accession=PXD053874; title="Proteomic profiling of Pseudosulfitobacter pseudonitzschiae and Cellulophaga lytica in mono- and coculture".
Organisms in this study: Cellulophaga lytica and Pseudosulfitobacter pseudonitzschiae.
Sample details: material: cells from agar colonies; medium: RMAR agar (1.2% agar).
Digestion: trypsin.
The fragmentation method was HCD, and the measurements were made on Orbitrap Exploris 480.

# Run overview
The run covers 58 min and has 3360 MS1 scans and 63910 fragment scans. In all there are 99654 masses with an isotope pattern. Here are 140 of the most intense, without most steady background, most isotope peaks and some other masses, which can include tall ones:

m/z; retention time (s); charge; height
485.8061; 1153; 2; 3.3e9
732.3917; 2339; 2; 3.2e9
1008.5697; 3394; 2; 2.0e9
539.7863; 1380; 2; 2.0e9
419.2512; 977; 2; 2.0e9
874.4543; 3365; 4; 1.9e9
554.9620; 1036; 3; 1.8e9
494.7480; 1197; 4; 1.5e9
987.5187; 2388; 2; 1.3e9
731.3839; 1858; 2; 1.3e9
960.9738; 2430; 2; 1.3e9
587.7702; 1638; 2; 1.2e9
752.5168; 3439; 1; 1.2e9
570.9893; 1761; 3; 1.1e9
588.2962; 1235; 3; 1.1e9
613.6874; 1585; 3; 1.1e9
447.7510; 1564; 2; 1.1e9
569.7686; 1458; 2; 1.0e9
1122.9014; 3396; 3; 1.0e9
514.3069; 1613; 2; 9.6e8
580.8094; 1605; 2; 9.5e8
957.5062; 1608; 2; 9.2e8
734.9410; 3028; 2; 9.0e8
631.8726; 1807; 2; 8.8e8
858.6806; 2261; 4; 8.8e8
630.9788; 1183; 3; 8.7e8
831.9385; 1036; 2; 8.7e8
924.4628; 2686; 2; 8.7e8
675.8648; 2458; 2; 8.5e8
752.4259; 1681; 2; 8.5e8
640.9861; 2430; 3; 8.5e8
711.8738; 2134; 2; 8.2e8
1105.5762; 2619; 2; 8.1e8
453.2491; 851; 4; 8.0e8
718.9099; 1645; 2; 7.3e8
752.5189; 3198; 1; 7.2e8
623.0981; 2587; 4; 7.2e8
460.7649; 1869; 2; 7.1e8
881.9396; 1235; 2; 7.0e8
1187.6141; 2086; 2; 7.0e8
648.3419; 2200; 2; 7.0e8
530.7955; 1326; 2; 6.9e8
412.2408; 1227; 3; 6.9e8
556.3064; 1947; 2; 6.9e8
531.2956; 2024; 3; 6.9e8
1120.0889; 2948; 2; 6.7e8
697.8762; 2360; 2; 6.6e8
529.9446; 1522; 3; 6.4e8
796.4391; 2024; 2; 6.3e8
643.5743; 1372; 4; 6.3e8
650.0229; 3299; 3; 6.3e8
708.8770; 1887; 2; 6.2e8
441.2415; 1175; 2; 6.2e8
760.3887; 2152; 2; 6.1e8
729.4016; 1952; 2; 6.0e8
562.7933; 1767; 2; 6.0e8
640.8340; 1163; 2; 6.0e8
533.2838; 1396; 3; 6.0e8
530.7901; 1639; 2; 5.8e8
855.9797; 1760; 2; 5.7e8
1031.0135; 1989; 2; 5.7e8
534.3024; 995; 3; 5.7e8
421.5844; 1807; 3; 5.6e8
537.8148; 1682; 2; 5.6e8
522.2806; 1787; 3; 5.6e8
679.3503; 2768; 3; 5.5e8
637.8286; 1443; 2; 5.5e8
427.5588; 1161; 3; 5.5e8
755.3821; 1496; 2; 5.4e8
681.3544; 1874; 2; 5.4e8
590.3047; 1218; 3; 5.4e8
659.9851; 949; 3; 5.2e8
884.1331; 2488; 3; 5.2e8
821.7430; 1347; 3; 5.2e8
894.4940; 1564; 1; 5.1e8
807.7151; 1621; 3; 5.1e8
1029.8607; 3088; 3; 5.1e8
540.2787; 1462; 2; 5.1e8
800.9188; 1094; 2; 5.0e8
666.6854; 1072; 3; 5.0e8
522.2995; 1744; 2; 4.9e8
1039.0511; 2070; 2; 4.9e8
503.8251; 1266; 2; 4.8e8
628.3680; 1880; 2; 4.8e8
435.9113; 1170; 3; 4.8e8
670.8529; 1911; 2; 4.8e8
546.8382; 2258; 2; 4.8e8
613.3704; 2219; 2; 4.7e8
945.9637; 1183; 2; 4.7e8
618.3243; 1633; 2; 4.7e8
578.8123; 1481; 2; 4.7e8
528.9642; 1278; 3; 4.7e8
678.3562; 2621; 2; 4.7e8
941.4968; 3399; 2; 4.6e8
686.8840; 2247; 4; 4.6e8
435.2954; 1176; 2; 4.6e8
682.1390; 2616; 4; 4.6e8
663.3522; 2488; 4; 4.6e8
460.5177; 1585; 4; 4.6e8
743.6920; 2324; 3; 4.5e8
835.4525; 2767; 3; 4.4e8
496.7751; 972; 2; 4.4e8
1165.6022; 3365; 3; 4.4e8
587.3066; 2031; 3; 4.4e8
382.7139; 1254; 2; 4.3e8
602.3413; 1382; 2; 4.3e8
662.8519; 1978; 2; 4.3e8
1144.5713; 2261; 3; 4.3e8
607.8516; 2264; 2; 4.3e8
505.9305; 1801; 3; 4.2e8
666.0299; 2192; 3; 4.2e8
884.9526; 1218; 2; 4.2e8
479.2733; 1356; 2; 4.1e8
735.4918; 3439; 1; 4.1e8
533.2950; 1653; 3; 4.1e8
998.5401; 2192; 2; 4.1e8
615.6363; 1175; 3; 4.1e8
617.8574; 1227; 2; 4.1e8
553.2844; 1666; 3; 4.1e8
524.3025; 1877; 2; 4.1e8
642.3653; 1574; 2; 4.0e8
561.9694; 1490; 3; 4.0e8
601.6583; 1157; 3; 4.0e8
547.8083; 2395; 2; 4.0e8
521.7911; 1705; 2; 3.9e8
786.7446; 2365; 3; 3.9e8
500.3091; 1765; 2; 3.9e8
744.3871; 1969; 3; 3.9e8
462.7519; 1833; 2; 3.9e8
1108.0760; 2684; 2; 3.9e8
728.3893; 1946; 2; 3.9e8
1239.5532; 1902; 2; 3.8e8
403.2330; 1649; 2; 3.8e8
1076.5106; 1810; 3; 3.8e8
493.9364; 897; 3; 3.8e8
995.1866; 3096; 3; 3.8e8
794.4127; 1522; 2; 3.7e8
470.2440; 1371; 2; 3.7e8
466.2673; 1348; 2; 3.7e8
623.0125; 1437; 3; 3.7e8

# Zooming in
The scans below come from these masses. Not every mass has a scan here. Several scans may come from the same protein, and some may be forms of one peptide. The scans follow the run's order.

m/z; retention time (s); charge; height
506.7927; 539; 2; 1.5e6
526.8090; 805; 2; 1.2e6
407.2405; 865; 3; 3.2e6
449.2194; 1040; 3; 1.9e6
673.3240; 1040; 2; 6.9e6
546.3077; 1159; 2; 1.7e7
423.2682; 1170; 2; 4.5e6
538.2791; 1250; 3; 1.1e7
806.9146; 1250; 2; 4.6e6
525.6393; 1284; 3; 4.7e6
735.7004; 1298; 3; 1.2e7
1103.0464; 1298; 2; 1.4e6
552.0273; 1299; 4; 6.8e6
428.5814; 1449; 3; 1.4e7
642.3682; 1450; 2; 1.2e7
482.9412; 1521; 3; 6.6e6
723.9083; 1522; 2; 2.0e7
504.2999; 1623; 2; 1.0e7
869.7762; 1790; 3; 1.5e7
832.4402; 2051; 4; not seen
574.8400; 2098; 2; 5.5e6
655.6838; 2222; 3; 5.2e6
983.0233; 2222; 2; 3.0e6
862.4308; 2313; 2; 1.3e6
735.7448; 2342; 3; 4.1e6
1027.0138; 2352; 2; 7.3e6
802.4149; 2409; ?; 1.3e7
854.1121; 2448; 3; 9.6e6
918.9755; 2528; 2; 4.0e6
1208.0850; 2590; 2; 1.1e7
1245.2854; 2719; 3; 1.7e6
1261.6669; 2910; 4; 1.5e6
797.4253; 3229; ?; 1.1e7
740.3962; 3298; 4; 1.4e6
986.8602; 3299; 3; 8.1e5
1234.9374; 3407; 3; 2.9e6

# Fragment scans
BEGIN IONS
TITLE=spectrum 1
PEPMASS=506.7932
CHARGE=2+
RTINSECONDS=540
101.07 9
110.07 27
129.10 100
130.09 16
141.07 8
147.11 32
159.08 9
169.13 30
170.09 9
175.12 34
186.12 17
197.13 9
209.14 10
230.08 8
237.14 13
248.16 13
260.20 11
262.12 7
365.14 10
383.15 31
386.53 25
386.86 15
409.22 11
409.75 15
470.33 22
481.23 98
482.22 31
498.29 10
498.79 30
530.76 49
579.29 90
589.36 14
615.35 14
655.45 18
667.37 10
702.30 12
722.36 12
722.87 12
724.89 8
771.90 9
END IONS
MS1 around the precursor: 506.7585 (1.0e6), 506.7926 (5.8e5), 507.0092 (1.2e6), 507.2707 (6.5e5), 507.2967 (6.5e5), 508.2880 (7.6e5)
Candidate peptides: {"DNQGKPIIK": "90%"}
Peak annotations:
147.11  y1
260.20  y2
470.33  y4
655.45  y6
230.08  b2
129.10  y1-H2O
130.09  y1-NH3
101.07  imm(Q)

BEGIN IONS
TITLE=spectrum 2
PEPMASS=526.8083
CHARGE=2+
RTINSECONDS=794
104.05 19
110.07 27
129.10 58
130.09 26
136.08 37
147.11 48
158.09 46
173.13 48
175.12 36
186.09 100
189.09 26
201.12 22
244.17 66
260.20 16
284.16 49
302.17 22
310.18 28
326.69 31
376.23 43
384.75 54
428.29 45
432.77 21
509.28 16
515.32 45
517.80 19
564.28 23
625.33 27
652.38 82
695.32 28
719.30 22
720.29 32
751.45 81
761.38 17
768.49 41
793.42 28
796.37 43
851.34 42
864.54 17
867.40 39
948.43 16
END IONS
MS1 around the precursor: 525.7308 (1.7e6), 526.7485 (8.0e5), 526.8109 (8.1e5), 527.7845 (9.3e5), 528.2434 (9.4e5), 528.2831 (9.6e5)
Candidate peptides: {"STIVHSPAIK": "99%"}
Peak annotations:
147.11  y1
260.20  y2
428.29  y4
515.32  y5
652.38  y6
326.69  y6 2+
751.45  y7
376.23  y7 2+
864.54  y8
432.77  y8 2+
189.09  b2
302.17  b3
625.33  b6
793.42  b8
129.10  y1-H2O
130.09  y1-NH3
284.16  b3-H2O
517.80  precursor-H2O 2+
110.07  imm(H)

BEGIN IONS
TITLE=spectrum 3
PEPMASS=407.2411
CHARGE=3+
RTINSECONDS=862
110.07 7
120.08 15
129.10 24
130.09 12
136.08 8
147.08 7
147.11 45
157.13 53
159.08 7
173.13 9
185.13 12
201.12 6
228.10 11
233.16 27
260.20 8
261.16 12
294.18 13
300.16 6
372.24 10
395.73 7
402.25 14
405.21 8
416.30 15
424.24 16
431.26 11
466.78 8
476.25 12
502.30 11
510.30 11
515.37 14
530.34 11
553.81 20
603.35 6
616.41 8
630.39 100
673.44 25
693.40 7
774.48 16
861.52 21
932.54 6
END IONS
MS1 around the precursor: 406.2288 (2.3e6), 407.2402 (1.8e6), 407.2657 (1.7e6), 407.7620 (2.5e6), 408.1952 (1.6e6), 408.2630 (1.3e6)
Candidate peptides: {"ISSASTGSILRK": "99%"}
Peak annotations:
147.11  y1
416.30  y3
616.41  y5
673.44  y6
774.48  y7
861.52  y8
431.26  y8 2+
932.54  y9
466.78  y9 2+
510.30  y10 2+
553.81  y11 2+
201.12  b2
129.10  y1-H2O
130.09  y1-NH3
173.13  a2

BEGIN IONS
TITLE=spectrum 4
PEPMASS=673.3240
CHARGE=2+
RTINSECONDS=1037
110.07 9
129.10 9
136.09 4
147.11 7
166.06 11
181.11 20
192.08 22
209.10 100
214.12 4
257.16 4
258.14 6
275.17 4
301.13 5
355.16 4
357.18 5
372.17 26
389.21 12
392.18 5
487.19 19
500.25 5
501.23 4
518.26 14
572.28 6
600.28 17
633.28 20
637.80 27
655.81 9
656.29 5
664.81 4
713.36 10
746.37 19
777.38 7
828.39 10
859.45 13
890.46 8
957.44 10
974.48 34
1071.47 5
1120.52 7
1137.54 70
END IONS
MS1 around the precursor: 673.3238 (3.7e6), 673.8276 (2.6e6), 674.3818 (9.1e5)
Candidate peptides: {"AHYDIIDENQK": "99%"}
Peak annotations:
147.11  y1
275.17  y2
389.21  y3
518.26  y4
633.28  y5
746.37  y6
859.45  y7
974.48  y8
1137.54  y9
637.80  y10 2+
209.10  b2
372.17  b3
487.19  b4
600.28  b5
713.36  b6
828.39  b7
1071.47  b9
129.10  y1-H2O
257.16  y2-H2O
258.14  y2-NH3
500.25  y4-H2O
501.23  y4-NH3
1120.52  y9-NH3
181.11  a2
572.28  a5
664.81  precursor-NH3 2+
301.13  internal HY
392.18  internal YDI
110.07  imm(H)

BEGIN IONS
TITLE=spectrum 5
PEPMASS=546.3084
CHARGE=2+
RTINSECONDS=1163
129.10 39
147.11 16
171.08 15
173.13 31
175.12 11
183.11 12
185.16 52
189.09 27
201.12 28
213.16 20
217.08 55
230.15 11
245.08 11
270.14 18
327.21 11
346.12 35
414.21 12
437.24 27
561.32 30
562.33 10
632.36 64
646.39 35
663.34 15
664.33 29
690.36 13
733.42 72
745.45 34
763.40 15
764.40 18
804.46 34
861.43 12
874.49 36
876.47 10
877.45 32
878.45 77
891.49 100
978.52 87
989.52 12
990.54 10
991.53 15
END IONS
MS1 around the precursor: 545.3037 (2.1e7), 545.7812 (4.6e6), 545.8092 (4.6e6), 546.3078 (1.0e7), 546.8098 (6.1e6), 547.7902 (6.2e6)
Relative to scan 3, the neutral mass is about 128.10 Da lighter. Recurring here: scan 3's b2. Moved by the same mass: that scan's y7 to 646.39 (y6 here), y8 to 733.42 (y7 here), y9 to 804.46 (y8 here).
Candidate peptides: {"ISSASTGSILR": "98%"}
Peak annotations:
175.12  y1
646.39  y6
733.42  y7
804.46  y8
891.49  y9
978.52  y10
201.12  b2
437.24  y9-H2O 2+
183.11  b2-H2O
270.14  b3-H2O
173.13  a2
Further peaks fit a co-eluting peptide: TDELAAETIK (2+), giving y1 147.11, b2 217.08, b3 346.12, y5 561.32, y6 632.36, y7 745.45, y8 874.49, y9 989.52

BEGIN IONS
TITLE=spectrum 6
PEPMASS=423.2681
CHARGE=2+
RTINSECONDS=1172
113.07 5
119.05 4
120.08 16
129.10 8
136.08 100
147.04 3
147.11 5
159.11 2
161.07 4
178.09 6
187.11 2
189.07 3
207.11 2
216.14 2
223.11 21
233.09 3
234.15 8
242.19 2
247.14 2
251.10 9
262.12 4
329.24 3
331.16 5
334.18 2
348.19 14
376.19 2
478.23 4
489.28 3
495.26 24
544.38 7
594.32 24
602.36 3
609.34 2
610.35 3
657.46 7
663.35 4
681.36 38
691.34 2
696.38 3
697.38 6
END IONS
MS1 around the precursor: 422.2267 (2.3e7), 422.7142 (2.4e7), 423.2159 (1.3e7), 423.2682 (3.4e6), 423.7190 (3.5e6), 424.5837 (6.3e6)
Candidate peptides: {"GMLGVLKK": "90%"}
Peak annotations:
147.11  y1
544.38  y5
657.46  y6
329.24  y6 2+
189.07  b2
129.10  y1-H2O
161.07  a2
Further peaks fit a co-eluting peptide: YSVFNSK (2+), giving y2 234.15, b2 251.10, y3 348.19, y4 495.26, y5 594.32, y6 681.36

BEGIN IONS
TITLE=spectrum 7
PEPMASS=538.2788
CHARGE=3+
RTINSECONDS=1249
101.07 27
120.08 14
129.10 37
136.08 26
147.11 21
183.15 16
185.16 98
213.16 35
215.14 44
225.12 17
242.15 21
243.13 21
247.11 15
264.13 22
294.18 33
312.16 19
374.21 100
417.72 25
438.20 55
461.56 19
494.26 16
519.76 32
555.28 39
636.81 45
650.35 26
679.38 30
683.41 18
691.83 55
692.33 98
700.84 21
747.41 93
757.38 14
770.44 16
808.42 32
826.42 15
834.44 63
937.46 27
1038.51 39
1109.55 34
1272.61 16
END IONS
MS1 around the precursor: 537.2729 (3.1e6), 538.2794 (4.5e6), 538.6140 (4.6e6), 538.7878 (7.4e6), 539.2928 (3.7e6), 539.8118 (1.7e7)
Candidate peptides: {"VLQYATEEGKAEFK": "99%"}
Peak annotations:
147.11  y1
294.18  y2
494.26  y4
679.38  y6
808.42  y7
937.46  y8
1038.51  y9
519.76  y9 2+
1109.55  y10
555.28  y10 2+
1272.61  y11
636.81  y11 2+
700.84  y12 2+
757.38  y13 2+
213.16  b2
129.10  y1-H2O
691.83  y12-H2O 2+
692.33  y12-NH3 2+
185.16  a2
242.15  internal LQ
101.07  imm(Q)
120.08  imm(F)
136.08  imm(Y)

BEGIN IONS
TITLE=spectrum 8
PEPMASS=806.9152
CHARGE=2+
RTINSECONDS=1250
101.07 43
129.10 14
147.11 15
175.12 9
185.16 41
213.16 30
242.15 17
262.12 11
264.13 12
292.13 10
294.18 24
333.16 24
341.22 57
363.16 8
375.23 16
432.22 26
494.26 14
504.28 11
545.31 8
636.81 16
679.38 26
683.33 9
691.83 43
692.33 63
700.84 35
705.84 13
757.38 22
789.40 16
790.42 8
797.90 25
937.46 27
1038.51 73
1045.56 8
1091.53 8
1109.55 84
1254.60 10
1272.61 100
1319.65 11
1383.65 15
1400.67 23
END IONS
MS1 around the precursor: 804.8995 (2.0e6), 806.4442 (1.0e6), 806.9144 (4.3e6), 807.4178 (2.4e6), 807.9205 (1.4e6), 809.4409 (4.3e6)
Same neutral mass as scan 7, in a different charge state and at about the same time. Recurring here: that scan's y6, y8, y9, y10, y11, y11 2+, y12 2+ and y13 2+.
Candidate peptides: {"VLQYATEEGKAEFK": "99%"}
Peak annotations:
147.11  y1
294.18  y2
494.26  y4
679.38  y6
937.46  y8
1038.51  y9
1109.55  y10
1272.61  y11
636.81  y11 2+
1400.67  y12
700.84  y12 2+
757.38  y13 2+
213.16  b2
341.22  b3
504.28  b4
1319.65  b12
129.10  y1-H2O
790.42  y7-H2O
1091.53  y10-H2O
1254.60  y11-H2O
1383.65  y12-NH3
691.83  y12-H2O 2+
692.33  y12-NH3 2+
185.16  a2
242.15  internal LQ
264.13  internal QY-CO
292.13  internal QY
363.16  internal QYA
101.07  imm(Q)

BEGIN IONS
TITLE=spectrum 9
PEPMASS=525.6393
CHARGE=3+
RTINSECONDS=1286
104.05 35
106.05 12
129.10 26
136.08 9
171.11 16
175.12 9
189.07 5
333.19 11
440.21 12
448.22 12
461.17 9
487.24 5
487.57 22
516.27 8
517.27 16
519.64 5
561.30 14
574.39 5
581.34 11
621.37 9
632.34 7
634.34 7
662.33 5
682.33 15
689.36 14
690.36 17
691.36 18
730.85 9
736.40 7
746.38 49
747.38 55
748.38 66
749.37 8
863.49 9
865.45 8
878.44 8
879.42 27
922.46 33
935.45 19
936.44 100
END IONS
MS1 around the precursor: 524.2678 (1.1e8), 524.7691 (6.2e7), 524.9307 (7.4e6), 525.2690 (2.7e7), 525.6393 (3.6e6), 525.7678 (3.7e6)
Candidate peptides: {"ELKEVIDSSSLVKK": "60%", "something else": "40%"}
Peak annotations:
574.39  y5
863.49  y8
129.10  y1-H2O
519.64  precursor-H2O 3+

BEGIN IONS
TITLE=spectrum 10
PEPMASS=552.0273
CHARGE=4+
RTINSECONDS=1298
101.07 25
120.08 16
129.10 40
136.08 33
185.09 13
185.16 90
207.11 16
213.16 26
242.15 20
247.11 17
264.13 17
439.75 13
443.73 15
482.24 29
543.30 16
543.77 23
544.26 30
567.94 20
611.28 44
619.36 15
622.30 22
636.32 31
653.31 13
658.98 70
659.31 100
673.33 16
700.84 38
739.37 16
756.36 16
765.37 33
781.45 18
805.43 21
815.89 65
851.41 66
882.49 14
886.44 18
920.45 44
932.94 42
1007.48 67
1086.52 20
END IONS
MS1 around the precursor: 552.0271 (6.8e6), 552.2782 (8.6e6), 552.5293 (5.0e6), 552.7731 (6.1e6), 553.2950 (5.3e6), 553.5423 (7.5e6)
Against scan 8, this peptide measures about 592.26 Da heavier. Shared peaks include scan 8's b2. Shifted by that mass, divided by the ion's charge: that scan's y1 to 739.37 (y6 here), y2 to 886.44 (y7 here), y4 to 1086.52 (y9 here), y11 2+ to 932.94 (y16 2+ here).
Candidate peptides: {"VLQYATEEGKAEFKESYGR": "99%"}
Peak annotations:
482.24  y4
611.28  y5
739.37  y6
886.44  y7
443.73  y7 2+
1086.52  y9
543.77  y9 2+
636.32  y11 2+
700.84  y12 2+
765.37  y13 2+
815.89  y14 2+
544.26  y14 3+
851.41  y15 2+
567.94  y15 3+
932.94  y16 2+
622.30  y16 3+
213.16  b2
756.36  y13-H2O 2+
1007.48  b18-NH3 2+
185.16  a2
242.15  internal LQ
101.07  imm(Q)
120.08  imm(F)
136.08  imm(Y)

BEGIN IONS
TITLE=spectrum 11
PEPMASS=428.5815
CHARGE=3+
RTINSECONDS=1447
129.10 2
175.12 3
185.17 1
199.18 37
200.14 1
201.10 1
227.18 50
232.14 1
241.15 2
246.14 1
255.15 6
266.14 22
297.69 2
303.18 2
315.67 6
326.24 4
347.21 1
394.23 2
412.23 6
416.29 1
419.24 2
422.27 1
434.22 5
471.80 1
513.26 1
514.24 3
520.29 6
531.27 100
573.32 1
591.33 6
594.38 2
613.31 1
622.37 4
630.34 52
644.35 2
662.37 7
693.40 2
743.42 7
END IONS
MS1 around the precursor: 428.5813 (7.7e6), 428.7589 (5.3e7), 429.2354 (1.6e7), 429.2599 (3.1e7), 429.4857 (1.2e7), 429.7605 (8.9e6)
Candidate peptides: {"GRPTPLAATMLR": "99%"}
Peak annotations:
175.12  y1
419.24  y3
520.29  y4
591.33  y5
662.37  y6
412.23  b4
255.15  b5 2+
622.37  b6
693.40  b7
347.21  b7 2+
573.32  y5-H2O
644.35  y6-H2O
246.14  b5-H2O 2+
303.18  b6-NH3 2+
594.38  a6
Further peaks fit a co-eluting peptide: IIVPMAGR (2+), giving b2 227.18, y2 232.14, b3 326.24, y4 434.22, y5 531.27, y6 630.34, y7 743.42

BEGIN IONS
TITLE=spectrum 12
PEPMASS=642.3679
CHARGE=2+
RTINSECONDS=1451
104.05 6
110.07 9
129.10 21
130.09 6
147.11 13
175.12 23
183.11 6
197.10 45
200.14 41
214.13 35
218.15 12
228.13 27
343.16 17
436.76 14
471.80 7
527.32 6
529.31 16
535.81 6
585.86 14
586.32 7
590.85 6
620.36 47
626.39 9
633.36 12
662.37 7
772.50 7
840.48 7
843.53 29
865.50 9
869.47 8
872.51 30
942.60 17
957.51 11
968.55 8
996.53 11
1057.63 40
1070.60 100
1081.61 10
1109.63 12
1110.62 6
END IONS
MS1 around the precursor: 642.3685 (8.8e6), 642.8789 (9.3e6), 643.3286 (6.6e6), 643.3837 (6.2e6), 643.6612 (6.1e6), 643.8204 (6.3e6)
Candidate peptides: {"GRPTPLAATMLR": "99%"}
Peak annotations:
175.12  y1
662.37  y6
872.51  y8
436.76  y8 2+
1070.60  y10
535.81  y10 2+
214.13  b2
865.50  b9
996.53  b10
1109.63  b11
197.10  b2-NH3
633.36  precursor-H2O 2+
104.05  imm(M)

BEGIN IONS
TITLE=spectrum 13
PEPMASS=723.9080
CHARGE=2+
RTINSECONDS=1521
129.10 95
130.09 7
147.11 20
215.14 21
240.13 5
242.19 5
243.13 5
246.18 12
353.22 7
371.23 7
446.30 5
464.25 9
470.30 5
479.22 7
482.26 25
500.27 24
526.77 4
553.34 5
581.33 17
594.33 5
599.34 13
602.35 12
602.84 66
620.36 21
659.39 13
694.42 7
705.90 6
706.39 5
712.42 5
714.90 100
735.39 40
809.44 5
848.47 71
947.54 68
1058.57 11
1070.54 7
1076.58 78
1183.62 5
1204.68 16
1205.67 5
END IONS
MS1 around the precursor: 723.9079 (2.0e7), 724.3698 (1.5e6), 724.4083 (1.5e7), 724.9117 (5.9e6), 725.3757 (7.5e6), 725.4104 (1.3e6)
Candidate peptides: {"ELKEVIDSSSLVK": "99%"}
Peak annotations:
147.11  y1
246.18  y2
446.30  y4
620.36  y6
735.39  y7
848.47  y8
947.54  y9
1076.58  y10
1204.68  y11
602.84  y11 2+
659.39  y12 2+
243.13  b2
371.23  b3
500.27  b4
599.34  b5
712.42  b6
129.10  y1-H2O
130.09  y1-NH3
602.35  y6-H2O
1058.57  y10-H2O
594.33  y11-NH3 2+
353.22  b3-H2O
482.26  b4-H2O
581.33  b5-H2O
694.42  b6-H2O
809.44  b7-H2O
1070.54  b10-H2O
1183.62  b11-H2O
215.14  a2
714.90  precursor-H2O 2+
242.19  internal LK
470.30  internal LKEV

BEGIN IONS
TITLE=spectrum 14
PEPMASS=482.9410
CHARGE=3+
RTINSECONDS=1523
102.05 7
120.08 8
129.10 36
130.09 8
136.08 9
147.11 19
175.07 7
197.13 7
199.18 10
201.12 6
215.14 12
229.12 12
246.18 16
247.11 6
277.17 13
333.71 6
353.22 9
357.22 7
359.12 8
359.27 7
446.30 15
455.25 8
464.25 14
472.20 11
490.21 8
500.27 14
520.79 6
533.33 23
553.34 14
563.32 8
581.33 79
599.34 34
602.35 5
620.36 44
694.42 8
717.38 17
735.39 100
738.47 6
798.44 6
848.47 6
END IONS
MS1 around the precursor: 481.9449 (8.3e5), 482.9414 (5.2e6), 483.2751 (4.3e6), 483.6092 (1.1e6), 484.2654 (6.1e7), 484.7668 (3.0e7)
The same neutral mass as scan 13, at another charge and at about the same time. Shared peaks include scan 13's b4, b5, y1, y2, y4, y6, y7 and y8.
Candidate peptides: {"ELKEVIDSSSLVK": "99%"}
Peak annotations:
147.11  y1
246.18  y2
359.27  y3
446.30  y4
533.33  y5
620.36  y6
735.39  y7
848.47  y8
500.27  b4
599.34  b5
129.10  y1-H2O
130.09  y1-NH3
602.35  y6-H2O
717.38  y7-H2O
353.22  b3-H2O
581.33  b5-H2O
694.42  b6-H2O
102.05  a1
215.14  a2
175.07  internal SS
201.12  internal SL
229.12  internal EV

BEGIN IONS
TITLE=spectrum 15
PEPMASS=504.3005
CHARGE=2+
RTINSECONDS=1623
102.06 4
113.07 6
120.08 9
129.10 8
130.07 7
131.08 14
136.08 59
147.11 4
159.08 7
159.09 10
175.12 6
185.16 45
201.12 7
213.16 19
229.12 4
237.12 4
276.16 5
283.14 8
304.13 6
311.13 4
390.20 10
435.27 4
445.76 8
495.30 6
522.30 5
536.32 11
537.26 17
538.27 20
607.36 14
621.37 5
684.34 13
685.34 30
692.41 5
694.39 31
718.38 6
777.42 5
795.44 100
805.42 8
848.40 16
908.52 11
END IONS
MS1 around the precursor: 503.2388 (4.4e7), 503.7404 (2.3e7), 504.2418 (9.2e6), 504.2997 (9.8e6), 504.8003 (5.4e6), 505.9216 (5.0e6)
Candidate peptides: {"VLTSATFIR": "99%"}
Peak annotations:
175.12  y1
435.27  y3
536.32  y4
607.36  y5
694.39  y6
795.44  y7
908.52  y8
213.16  b2
777.42  y7-H2O
445.76  y8-H2O 2+
185.16  a2
131.08  internal SA-CO
159.08  internal SA
120.08  imm(F)

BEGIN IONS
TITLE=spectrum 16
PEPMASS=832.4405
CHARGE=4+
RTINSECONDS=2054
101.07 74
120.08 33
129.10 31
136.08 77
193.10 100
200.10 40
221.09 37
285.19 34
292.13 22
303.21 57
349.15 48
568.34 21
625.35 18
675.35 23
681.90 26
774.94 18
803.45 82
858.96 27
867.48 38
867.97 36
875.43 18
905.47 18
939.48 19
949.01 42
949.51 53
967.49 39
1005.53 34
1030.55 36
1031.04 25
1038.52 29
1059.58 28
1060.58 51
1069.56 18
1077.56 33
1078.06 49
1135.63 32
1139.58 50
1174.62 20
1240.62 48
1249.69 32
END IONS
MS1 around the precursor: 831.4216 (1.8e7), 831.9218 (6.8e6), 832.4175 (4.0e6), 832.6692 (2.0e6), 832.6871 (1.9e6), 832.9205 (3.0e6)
Candidate peptides: unknown

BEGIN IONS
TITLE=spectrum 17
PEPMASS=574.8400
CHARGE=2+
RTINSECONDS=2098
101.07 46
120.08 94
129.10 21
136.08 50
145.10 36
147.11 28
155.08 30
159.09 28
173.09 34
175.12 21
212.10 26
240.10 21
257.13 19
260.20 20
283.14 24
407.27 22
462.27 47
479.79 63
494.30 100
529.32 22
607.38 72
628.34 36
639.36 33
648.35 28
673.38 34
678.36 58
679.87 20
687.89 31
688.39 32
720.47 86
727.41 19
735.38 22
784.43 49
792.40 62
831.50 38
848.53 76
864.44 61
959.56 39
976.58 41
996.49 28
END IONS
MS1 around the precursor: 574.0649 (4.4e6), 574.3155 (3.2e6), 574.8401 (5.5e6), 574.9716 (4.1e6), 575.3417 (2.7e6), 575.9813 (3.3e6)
Candidate peptides: {"ATQQLISFLK": "99%"}
Peak annotations:
147.11  y1
260.20  y2
407.27  y3
494.30  y4
607.38  y5
720.47  y6
848.53  y7
976.58  y8
173.09  b2
129.10  y1-H2O
831.50  y7-NH3
959.56  y8-NH3
479.79  y8-H2O 2+
155.08  b2-H2O
283.14  b3-H2O
145.10  a2
257.13  internal QQ
101.07  imm(Q)
120.08  imm(F)
Further peaks fit a co-eluting peptide: GDRVSLVGFGSWSVTR (3+), giving y1 175.12, y4 462.27, b6 628.34, y5 648.35, b7 727.41, y6 735.38, b8 784.43, y7 792.40, y9 996.49

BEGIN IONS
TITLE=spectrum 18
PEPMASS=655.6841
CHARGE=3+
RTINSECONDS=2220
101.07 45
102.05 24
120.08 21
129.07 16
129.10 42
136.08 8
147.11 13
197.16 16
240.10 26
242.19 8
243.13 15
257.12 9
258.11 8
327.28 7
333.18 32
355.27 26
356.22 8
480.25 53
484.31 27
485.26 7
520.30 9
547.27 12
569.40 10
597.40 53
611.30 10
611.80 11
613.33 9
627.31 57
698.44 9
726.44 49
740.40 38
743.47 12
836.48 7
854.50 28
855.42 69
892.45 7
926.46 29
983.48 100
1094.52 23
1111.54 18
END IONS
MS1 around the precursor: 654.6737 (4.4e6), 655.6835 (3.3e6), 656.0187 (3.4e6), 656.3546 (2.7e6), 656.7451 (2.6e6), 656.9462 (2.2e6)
Candidate peptides: {"KIIELEQQGADLFFGEK": "99%"}
Peak annotations:
147.11  y1
333.18  y3
480.25  y4
627.31  y5
740.40  y6
855.42  y7
926.46  y8
983.48  y9
1111.54  y10
242.19  b2
355.27  b3
484.31  b4
597.40  b5
726.44  b6
854.50  b7
520.30  b9 2+
613.33  b11 2+
129.10  y1-H2O
1094.52  y10-NH3
547.27  y10-H2O 2+
611.30  y11-H2O 2+
836.48  b7-H2O
327.28  a3
569.40  a5
698.44  a6
129.07  internal GA
240.10  internal EQ-H2O
243.13  internal IE
257.12  internal QQ
258.11  internal EQ
356.22  internal IIE
485.26  internal IELE
101.07  imm(Q)
102.05  imm(E)
120.08  imm(F)
611.80  y11-H2O 2+ 13C

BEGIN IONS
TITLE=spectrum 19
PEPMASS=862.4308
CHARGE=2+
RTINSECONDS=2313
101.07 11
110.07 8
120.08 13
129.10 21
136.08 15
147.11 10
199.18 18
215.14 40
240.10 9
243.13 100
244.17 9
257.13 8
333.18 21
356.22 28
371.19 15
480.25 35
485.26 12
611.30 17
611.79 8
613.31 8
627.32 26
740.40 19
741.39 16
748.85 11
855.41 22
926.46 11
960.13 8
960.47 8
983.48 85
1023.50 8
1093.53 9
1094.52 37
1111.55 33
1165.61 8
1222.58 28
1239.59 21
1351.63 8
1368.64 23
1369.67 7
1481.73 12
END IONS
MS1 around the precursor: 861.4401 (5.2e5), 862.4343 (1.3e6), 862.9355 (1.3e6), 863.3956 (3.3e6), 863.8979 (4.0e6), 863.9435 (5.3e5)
Compared with scan 18, this peptide measures about 241.18 Da lighter. Recurring here: scan 18's y1, y3, y4, y5, y6, y8, y9 and y10. Shifted by that mass: scan 18's b4 to 243.13 (b2 here), b5 to 356.22 (b3 here), b6 to 485.26 (b4 here), b7 to 613.31 (b5 here).
Candidate peptides: {"IELEQQGADLFFGEK": "99%"}
Peak annotations:
147.11  y1
333.18  y3
480.25  y4
627.32  y5
740.40  y6
926.46  y8
983.48  y9
1111.55  y10
1239.59  y11
1368.64  y12
1481.73  y13
243.13  b2
356.22  b3
485.26  b4
613.31  b5
741.39  b6
129.10  y1-H2O
1093.53  y10-H2O
1094.52  y10-NH3
1222.58  y11-NH3
611.30  y11-H2O 2+
611.79  y11-NH3 2+
1351.63  y12-NH3
215.14  a2
257.13  internal QQ
371.19  internal LEQ
101.07  imm(Q)
120.08  imm(F)

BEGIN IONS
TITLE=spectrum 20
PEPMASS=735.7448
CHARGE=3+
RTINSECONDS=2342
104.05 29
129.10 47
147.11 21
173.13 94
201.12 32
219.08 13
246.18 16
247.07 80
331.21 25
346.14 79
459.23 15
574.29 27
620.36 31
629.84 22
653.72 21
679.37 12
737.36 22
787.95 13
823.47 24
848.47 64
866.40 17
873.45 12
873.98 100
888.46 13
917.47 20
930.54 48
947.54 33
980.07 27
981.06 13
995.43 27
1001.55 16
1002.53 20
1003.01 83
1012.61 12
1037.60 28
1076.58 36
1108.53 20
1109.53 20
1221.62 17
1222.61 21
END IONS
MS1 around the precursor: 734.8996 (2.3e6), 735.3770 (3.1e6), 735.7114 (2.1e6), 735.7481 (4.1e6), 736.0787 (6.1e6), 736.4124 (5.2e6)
Compared with scan 13, this peptide measures about 758.41 Da heavier. Shared peaks include that scan's y1, y2, y6, y8, y9 and y10. Moved by the same mass: that scan's b2 to 1001.55 (b9 here).
Candidate peptides: {"MDVLTAKELKEVIDSSSLVK": "99%"}
Peak annotations:
147.11  y1
246.18  y2
620.36  y6
848.47  y8
947.54  y9
1076.58  y10
787.95  y14 2+
823.47  y15 2+
873.98  y16 2+
930.54  y17 2+
980.07  y18 2+
653.72  y18 3+
1037.60  y19 2+
247.07  b2
346.14  b3
459.23  b4
888.46  b8
1001.55  b9
629.84  b11 2+
679.37  b12 2+
129.10  y1-H2O
219.08  a2
104.05  imm(M)
Further peaks fit a co-eluting peptide: SLGNSPDALKLIEEYGADGVR (3+), giving b2 201.12, y3 331.21, y6 574.29, y7 737.36, y8 866.40, y10 1108.53, y11 1221.62

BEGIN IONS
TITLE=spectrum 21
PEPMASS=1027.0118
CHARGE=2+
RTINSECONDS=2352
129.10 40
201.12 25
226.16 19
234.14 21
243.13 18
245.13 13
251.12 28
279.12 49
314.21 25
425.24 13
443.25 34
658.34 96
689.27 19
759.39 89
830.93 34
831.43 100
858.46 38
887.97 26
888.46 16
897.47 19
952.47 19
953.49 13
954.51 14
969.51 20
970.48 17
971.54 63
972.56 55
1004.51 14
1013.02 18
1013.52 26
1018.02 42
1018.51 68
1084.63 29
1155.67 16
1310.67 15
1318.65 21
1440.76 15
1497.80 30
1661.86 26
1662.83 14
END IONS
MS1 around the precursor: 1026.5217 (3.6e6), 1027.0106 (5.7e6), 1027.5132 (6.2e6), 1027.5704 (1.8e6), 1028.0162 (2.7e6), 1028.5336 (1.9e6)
Candidate peptides: no peptide assigned
A peptide near this m/z would explain some peaks: SLLELGGNNAIIVTPDADIK (2+), giving b2 201.12, b3 314.21, b4 443.25, y6 658.34, y7 759.39, y8 858.46, b10 969.51, y9 971.54, y10 1084.63, y15 1497.80

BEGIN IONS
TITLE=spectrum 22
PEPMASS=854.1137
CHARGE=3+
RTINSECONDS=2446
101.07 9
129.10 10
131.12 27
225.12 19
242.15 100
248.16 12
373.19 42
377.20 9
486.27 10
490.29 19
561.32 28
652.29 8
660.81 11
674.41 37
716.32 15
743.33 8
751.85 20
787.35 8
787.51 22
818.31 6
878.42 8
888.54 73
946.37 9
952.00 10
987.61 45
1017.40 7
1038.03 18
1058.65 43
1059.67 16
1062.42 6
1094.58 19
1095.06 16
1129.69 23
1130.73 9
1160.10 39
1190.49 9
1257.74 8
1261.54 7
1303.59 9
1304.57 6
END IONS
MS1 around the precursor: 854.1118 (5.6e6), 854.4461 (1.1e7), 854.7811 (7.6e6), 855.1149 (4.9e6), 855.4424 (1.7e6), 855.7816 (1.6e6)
Candidate peptides: unidentified

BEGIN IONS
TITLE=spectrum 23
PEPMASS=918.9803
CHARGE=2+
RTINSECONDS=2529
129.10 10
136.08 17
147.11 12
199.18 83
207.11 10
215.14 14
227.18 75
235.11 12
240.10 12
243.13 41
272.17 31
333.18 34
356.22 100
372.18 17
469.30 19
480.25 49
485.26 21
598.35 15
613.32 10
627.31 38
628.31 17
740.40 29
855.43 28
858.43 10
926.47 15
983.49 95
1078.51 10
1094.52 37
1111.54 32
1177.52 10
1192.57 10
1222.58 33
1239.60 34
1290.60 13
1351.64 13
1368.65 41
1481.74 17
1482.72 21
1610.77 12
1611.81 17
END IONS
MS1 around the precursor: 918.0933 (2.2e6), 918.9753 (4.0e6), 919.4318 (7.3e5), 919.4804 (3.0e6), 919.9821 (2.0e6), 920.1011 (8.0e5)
Against scan 19, the neutral mass is about 113.10 Da heavier. The peaks in common include scan 19's y5, y6, y8, y9, y10, y11, y12 and y13. Moved by the same mass: scan 19's b4 to 598.35 (b5 here).
Candidate peptides: {"IIELEQQGADLFFGEK": "90%"}
Peak annotations:
147.11  y1
333.18  y3
480.25  y4
627.31  y5
740.40  y6
855.43  y7
926.47  y8
983.49  y9
1111.54  y10
1239.60  y11
1368.65  y12
1481.74  y13
1610.77  y14
227.18  b2
356.22  b3
469.30  b4
598.35  b5
129.10  y1-H2O
1094.52  y10-NH3
1222.58  y11-NH3
199.18  a2
215.14  internal IE-CO
243.13  internal IE
372.18  internal ELE
485.26  internal IELE

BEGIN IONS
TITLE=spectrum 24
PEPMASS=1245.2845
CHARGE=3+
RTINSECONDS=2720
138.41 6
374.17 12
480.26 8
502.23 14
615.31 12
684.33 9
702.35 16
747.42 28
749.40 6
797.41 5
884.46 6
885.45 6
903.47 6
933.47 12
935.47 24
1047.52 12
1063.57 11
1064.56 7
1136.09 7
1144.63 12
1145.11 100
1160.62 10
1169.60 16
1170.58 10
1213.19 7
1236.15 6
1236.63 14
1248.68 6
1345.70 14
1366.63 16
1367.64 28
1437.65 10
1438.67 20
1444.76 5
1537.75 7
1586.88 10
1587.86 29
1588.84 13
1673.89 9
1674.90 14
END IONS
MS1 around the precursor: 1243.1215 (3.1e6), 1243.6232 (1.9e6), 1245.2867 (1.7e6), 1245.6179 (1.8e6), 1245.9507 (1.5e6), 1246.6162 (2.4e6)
Candidate peptides: {"ASYVTEKYNLPC[+71.0371]FSDDTGLLVNALNGEPGIYAAR isolated at M+1": "60%", "something else": "40%"}
Peak annotations:
480.26  y4
747.42  y7
933.47  y9
1047.52  y10
1160.62  y11
1345.70  y13
1444.76  y14
1169.60  b10

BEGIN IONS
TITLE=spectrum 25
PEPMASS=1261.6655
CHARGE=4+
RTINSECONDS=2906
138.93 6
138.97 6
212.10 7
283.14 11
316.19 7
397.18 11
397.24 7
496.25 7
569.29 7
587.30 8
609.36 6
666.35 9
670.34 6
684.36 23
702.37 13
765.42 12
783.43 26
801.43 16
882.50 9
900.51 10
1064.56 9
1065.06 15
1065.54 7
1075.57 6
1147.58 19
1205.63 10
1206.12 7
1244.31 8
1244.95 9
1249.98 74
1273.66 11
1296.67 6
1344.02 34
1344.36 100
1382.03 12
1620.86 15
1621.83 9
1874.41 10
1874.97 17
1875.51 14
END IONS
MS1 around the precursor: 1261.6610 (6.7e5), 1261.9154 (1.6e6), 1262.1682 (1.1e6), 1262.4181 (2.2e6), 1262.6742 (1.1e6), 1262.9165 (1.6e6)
Candidate peptides: no reliable match

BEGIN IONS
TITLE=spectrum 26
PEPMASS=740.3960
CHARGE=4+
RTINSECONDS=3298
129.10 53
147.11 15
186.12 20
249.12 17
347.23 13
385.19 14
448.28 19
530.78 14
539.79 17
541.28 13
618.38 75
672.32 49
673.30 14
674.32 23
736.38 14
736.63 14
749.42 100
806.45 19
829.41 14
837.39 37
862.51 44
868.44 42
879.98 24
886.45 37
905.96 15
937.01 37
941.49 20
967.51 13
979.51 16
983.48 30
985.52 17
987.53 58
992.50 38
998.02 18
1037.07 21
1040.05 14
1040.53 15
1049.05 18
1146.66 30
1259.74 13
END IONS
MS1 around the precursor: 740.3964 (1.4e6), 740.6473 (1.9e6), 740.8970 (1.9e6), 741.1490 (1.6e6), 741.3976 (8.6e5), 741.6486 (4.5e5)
Candidate peptides: {"EFGKPMPVVTNFTNHLGNILMGLTSLK": "99%"}
Peak annotations:
147.11  y1
347.23  y3
448.28  y4
618.38  y6
749.42  y7
862.51  y8
1146.66  y11
1259.74  y12
806.45  y15 2+
879.98  y16 2+
937.01  y17 2+
987.53  y18 2+
1037.07  y19 2+
886.45  b8
985.52  b9
992.50  b18 2+
129.10  y1-H2O
541.28  b5-H2O
672.32  b6-H2O
673.30  b6-NH3
385.19  b7-H2O 2+
868.44  b8-H2O
967.51  b9-H2O
983.48  b18-H2O 2+
1040.53  b19-NH3 2+
249.12  a2
186.12  internal GK

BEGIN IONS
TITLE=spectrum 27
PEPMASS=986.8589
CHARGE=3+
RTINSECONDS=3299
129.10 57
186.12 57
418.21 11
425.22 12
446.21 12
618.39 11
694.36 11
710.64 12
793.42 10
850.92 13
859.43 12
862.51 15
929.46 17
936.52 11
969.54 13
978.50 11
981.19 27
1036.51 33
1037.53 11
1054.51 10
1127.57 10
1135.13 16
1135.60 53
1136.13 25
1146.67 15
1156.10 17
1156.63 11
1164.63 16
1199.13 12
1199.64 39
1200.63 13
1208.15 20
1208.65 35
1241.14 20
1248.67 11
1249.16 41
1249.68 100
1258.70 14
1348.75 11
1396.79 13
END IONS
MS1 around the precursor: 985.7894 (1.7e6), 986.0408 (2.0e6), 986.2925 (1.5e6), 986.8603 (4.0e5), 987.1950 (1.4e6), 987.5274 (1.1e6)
The same neutral mass as scan 26, in a different charge state and at about the same time. The peaks in common include scan 26's y6, y8 and y11.
Candidate peptides: {"EFGKPMPVVTNFTNHLGNILMGLTSLK": "90%"}
Peak annotations:
618.39  y6
862.51  y8
1146.67  y11
1396.79  y13
1135.13  y21 2+
1249.16  y23 2+
1200.63  b11
129.10  y1-H2O
978.50  y18-H2O 2+
981.19  precursor-NH3 3+

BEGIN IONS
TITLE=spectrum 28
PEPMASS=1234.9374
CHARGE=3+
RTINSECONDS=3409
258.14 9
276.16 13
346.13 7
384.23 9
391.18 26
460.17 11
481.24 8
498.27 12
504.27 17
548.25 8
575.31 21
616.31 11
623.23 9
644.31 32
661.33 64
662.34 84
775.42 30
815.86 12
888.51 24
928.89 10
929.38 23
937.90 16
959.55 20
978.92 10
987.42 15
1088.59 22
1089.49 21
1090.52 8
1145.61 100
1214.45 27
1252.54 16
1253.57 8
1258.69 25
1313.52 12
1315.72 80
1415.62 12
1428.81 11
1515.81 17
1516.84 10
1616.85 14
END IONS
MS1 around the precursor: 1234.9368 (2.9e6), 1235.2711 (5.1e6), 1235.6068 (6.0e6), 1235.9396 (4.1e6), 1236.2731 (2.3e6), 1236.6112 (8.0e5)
Candidate peptides: {"LAAQNYPDSEYYNTEDVLTSLGIGEALISALDEK": "99%"}
Peak annotations:
276.16  y2
391.18  y3
504.27  y4
575.31  y5
662.34  y6
775.42  y7
888.51  y8
959.55  y9
1088.59  y10
1145.61  y11
1258.69  y12
1315.72  y13
1428.81  y14
1515.81  y15
384.23  b4
498.27  b5
661.33  b6
1089.49  b10
1252.54  b11
1415.62  b12
258.14  y2-H2O
481.24  b5-NH3
644.31  b6-NH3
346.13  internal TED
460.17  internal NTED

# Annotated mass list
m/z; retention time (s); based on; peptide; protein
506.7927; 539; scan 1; DNQGKPIIK; Uncharacterized protein (F0RFF9)
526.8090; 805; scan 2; STIVHSPAIK; DUF3829 domain-containing protein (F0RAS5)
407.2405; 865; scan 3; ISSASTGSILRK; Helicase HerA-like C-terminal domain-containing protein (F0RF38)
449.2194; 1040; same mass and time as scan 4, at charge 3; AHYDIIDENQK; Uncharacterized protein (F0RFF9)
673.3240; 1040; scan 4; AHYDIIDENQK; Uncharacterized protein (F0RFF9)
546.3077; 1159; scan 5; ISSASTGSILR; Helicase HerA-like C-terminal domain-containing protein (F0RF38)
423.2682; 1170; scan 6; GMLGVLKK; Helicase HerA-like C-terminal domain-containing protein (F0RF38)
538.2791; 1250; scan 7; VLQYATEEGKAEFK; Helicase HerA-like C-terminal domain-containing protein (F0RF38)
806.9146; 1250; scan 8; VLQYATEEGKAEFK; Helicase HerA-like C-terminal domain-containing protein (F0RF38)
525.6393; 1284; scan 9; ELKEVIDSSSLVKK (uncertain); Helicase HerA-like C-terminal domain-containing protein (F0RF38), if the peptide is right
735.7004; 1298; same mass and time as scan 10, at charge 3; VLQYATEEGKAEFKESYGR; Helicase HerA-like C-terminal domain-containing protein (F0RF38)
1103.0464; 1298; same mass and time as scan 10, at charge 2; VLQYATEEGKAEFKESYGR; Helicase HerA-like C-terminal domain-containing protein (F0RF38)
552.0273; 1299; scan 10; VLQYATEEGKAEFKESYGR; Helicase HerA-like C-terminal domain-containing protein (F0RF38)
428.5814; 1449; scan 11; GRPTPLAATMLR; Helicase HerA-like C-terminal domain-containing protein (F0RF38)
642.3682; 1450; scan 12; GRPTPLAATMLR; Helicase HerA-like C-terminal domain-containing protein (F0RF38)
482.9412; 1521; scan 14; ELKEVIDSSSLVK; Helicase HerA-like C-terminal domain-containing protein (F0RF38)
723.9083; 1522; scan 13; ELKEVIDSSSLVK; Helicase HerA-like C-terminal domain-containing protein (F0RF38)
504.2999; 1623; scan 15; VLTSATFIR; Helicase HerA-like C-terminal domain-containing protein (F0RF38)
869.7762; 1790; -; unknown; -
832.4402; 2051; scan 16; unknown; -
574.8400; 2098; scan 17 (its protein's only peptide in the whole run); ATQQLISFLK; dITP/XTP pyrophosphatase (F0RHP8) (rests on one peptide)
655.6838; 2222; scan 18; KIIELEQQGADLFFGEK; Helicase HerA-like C-terminal domain-containing protein (F0RF38)
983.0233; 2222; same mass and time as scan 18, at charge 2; KIIELEQQGADLFFGEK; Helicase HerA-like C-terminal domain-containing protein (F0RF38)
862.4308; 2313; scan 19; IELEQQGADLFFGEK; Helicase HerA-like C-terminal domain-containing protein (F0RF38)
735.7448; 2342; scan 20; MDVLTAKELKEVIDSSSLVK; Helicase HerA-like C-terminal domain-containing protein (F0RF38)
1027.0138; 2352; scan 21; unknown; -
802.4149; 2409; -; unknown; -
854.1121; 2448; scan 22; unknown; -
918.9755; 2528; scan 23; IIELEQQGADLFFGEK; Helicase HerA-like C-terminal domain-containing protein (F0RF38)
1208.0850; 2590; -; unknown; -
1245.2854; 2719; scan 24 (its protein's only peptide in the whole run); ASYVTEKYNLPC[+71.0371]FSDDTGLLVNALNGEPGIYAAR isolated at M+1 (uncertain); dITP/XTP pyrophosphatase (F0RHP8), if the peptide is right (rests on one peptide)
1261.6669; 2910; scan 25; unknown; -
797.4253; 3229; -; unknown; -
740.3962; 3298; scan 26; EFGKPMPVVTNFTNHLGNILMGLTSLK; DUF3829 domain-containing protein (F0RAS5)
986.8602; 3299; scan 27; EFGKPMPVVTNFTNHLGNILMGLTSLK; DUF3829 domain-containing protein (F0RAS5)
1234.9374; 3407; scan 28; LAAQNYPDSEYYNTEDVLTSLGIGEALISALDEK; Helicase HerA-like C-terminal domain-containing protein (F0RF38)

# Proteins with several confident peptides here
- Scans 1 and 4: 2 peptides of Uncharacterized protein (Celly_0066, F0RFF9). These scans cover residues 96-106 and 147-155 of its 198 residues.
- Scans 2, 26 and 27: 2 peptides of DUF3829 domain-containing protein (Celly_1657, F0RAS5). These scans cover residues 117-126 and 274-300 of its 341 residues.
- Scans 3, 5, 6, 7, 8, 10, 11, 12, 13, 14, 15, 18, 19, 20, 23 and 28: 13 peptides of Helicase HerA-like C-terminal domain-containing protein (Celly_2192, F0RF38). These scans cover residues 180-226, 360-405, 411-430 and 483-499 of its 502 residues. Scan 9 may belong here too.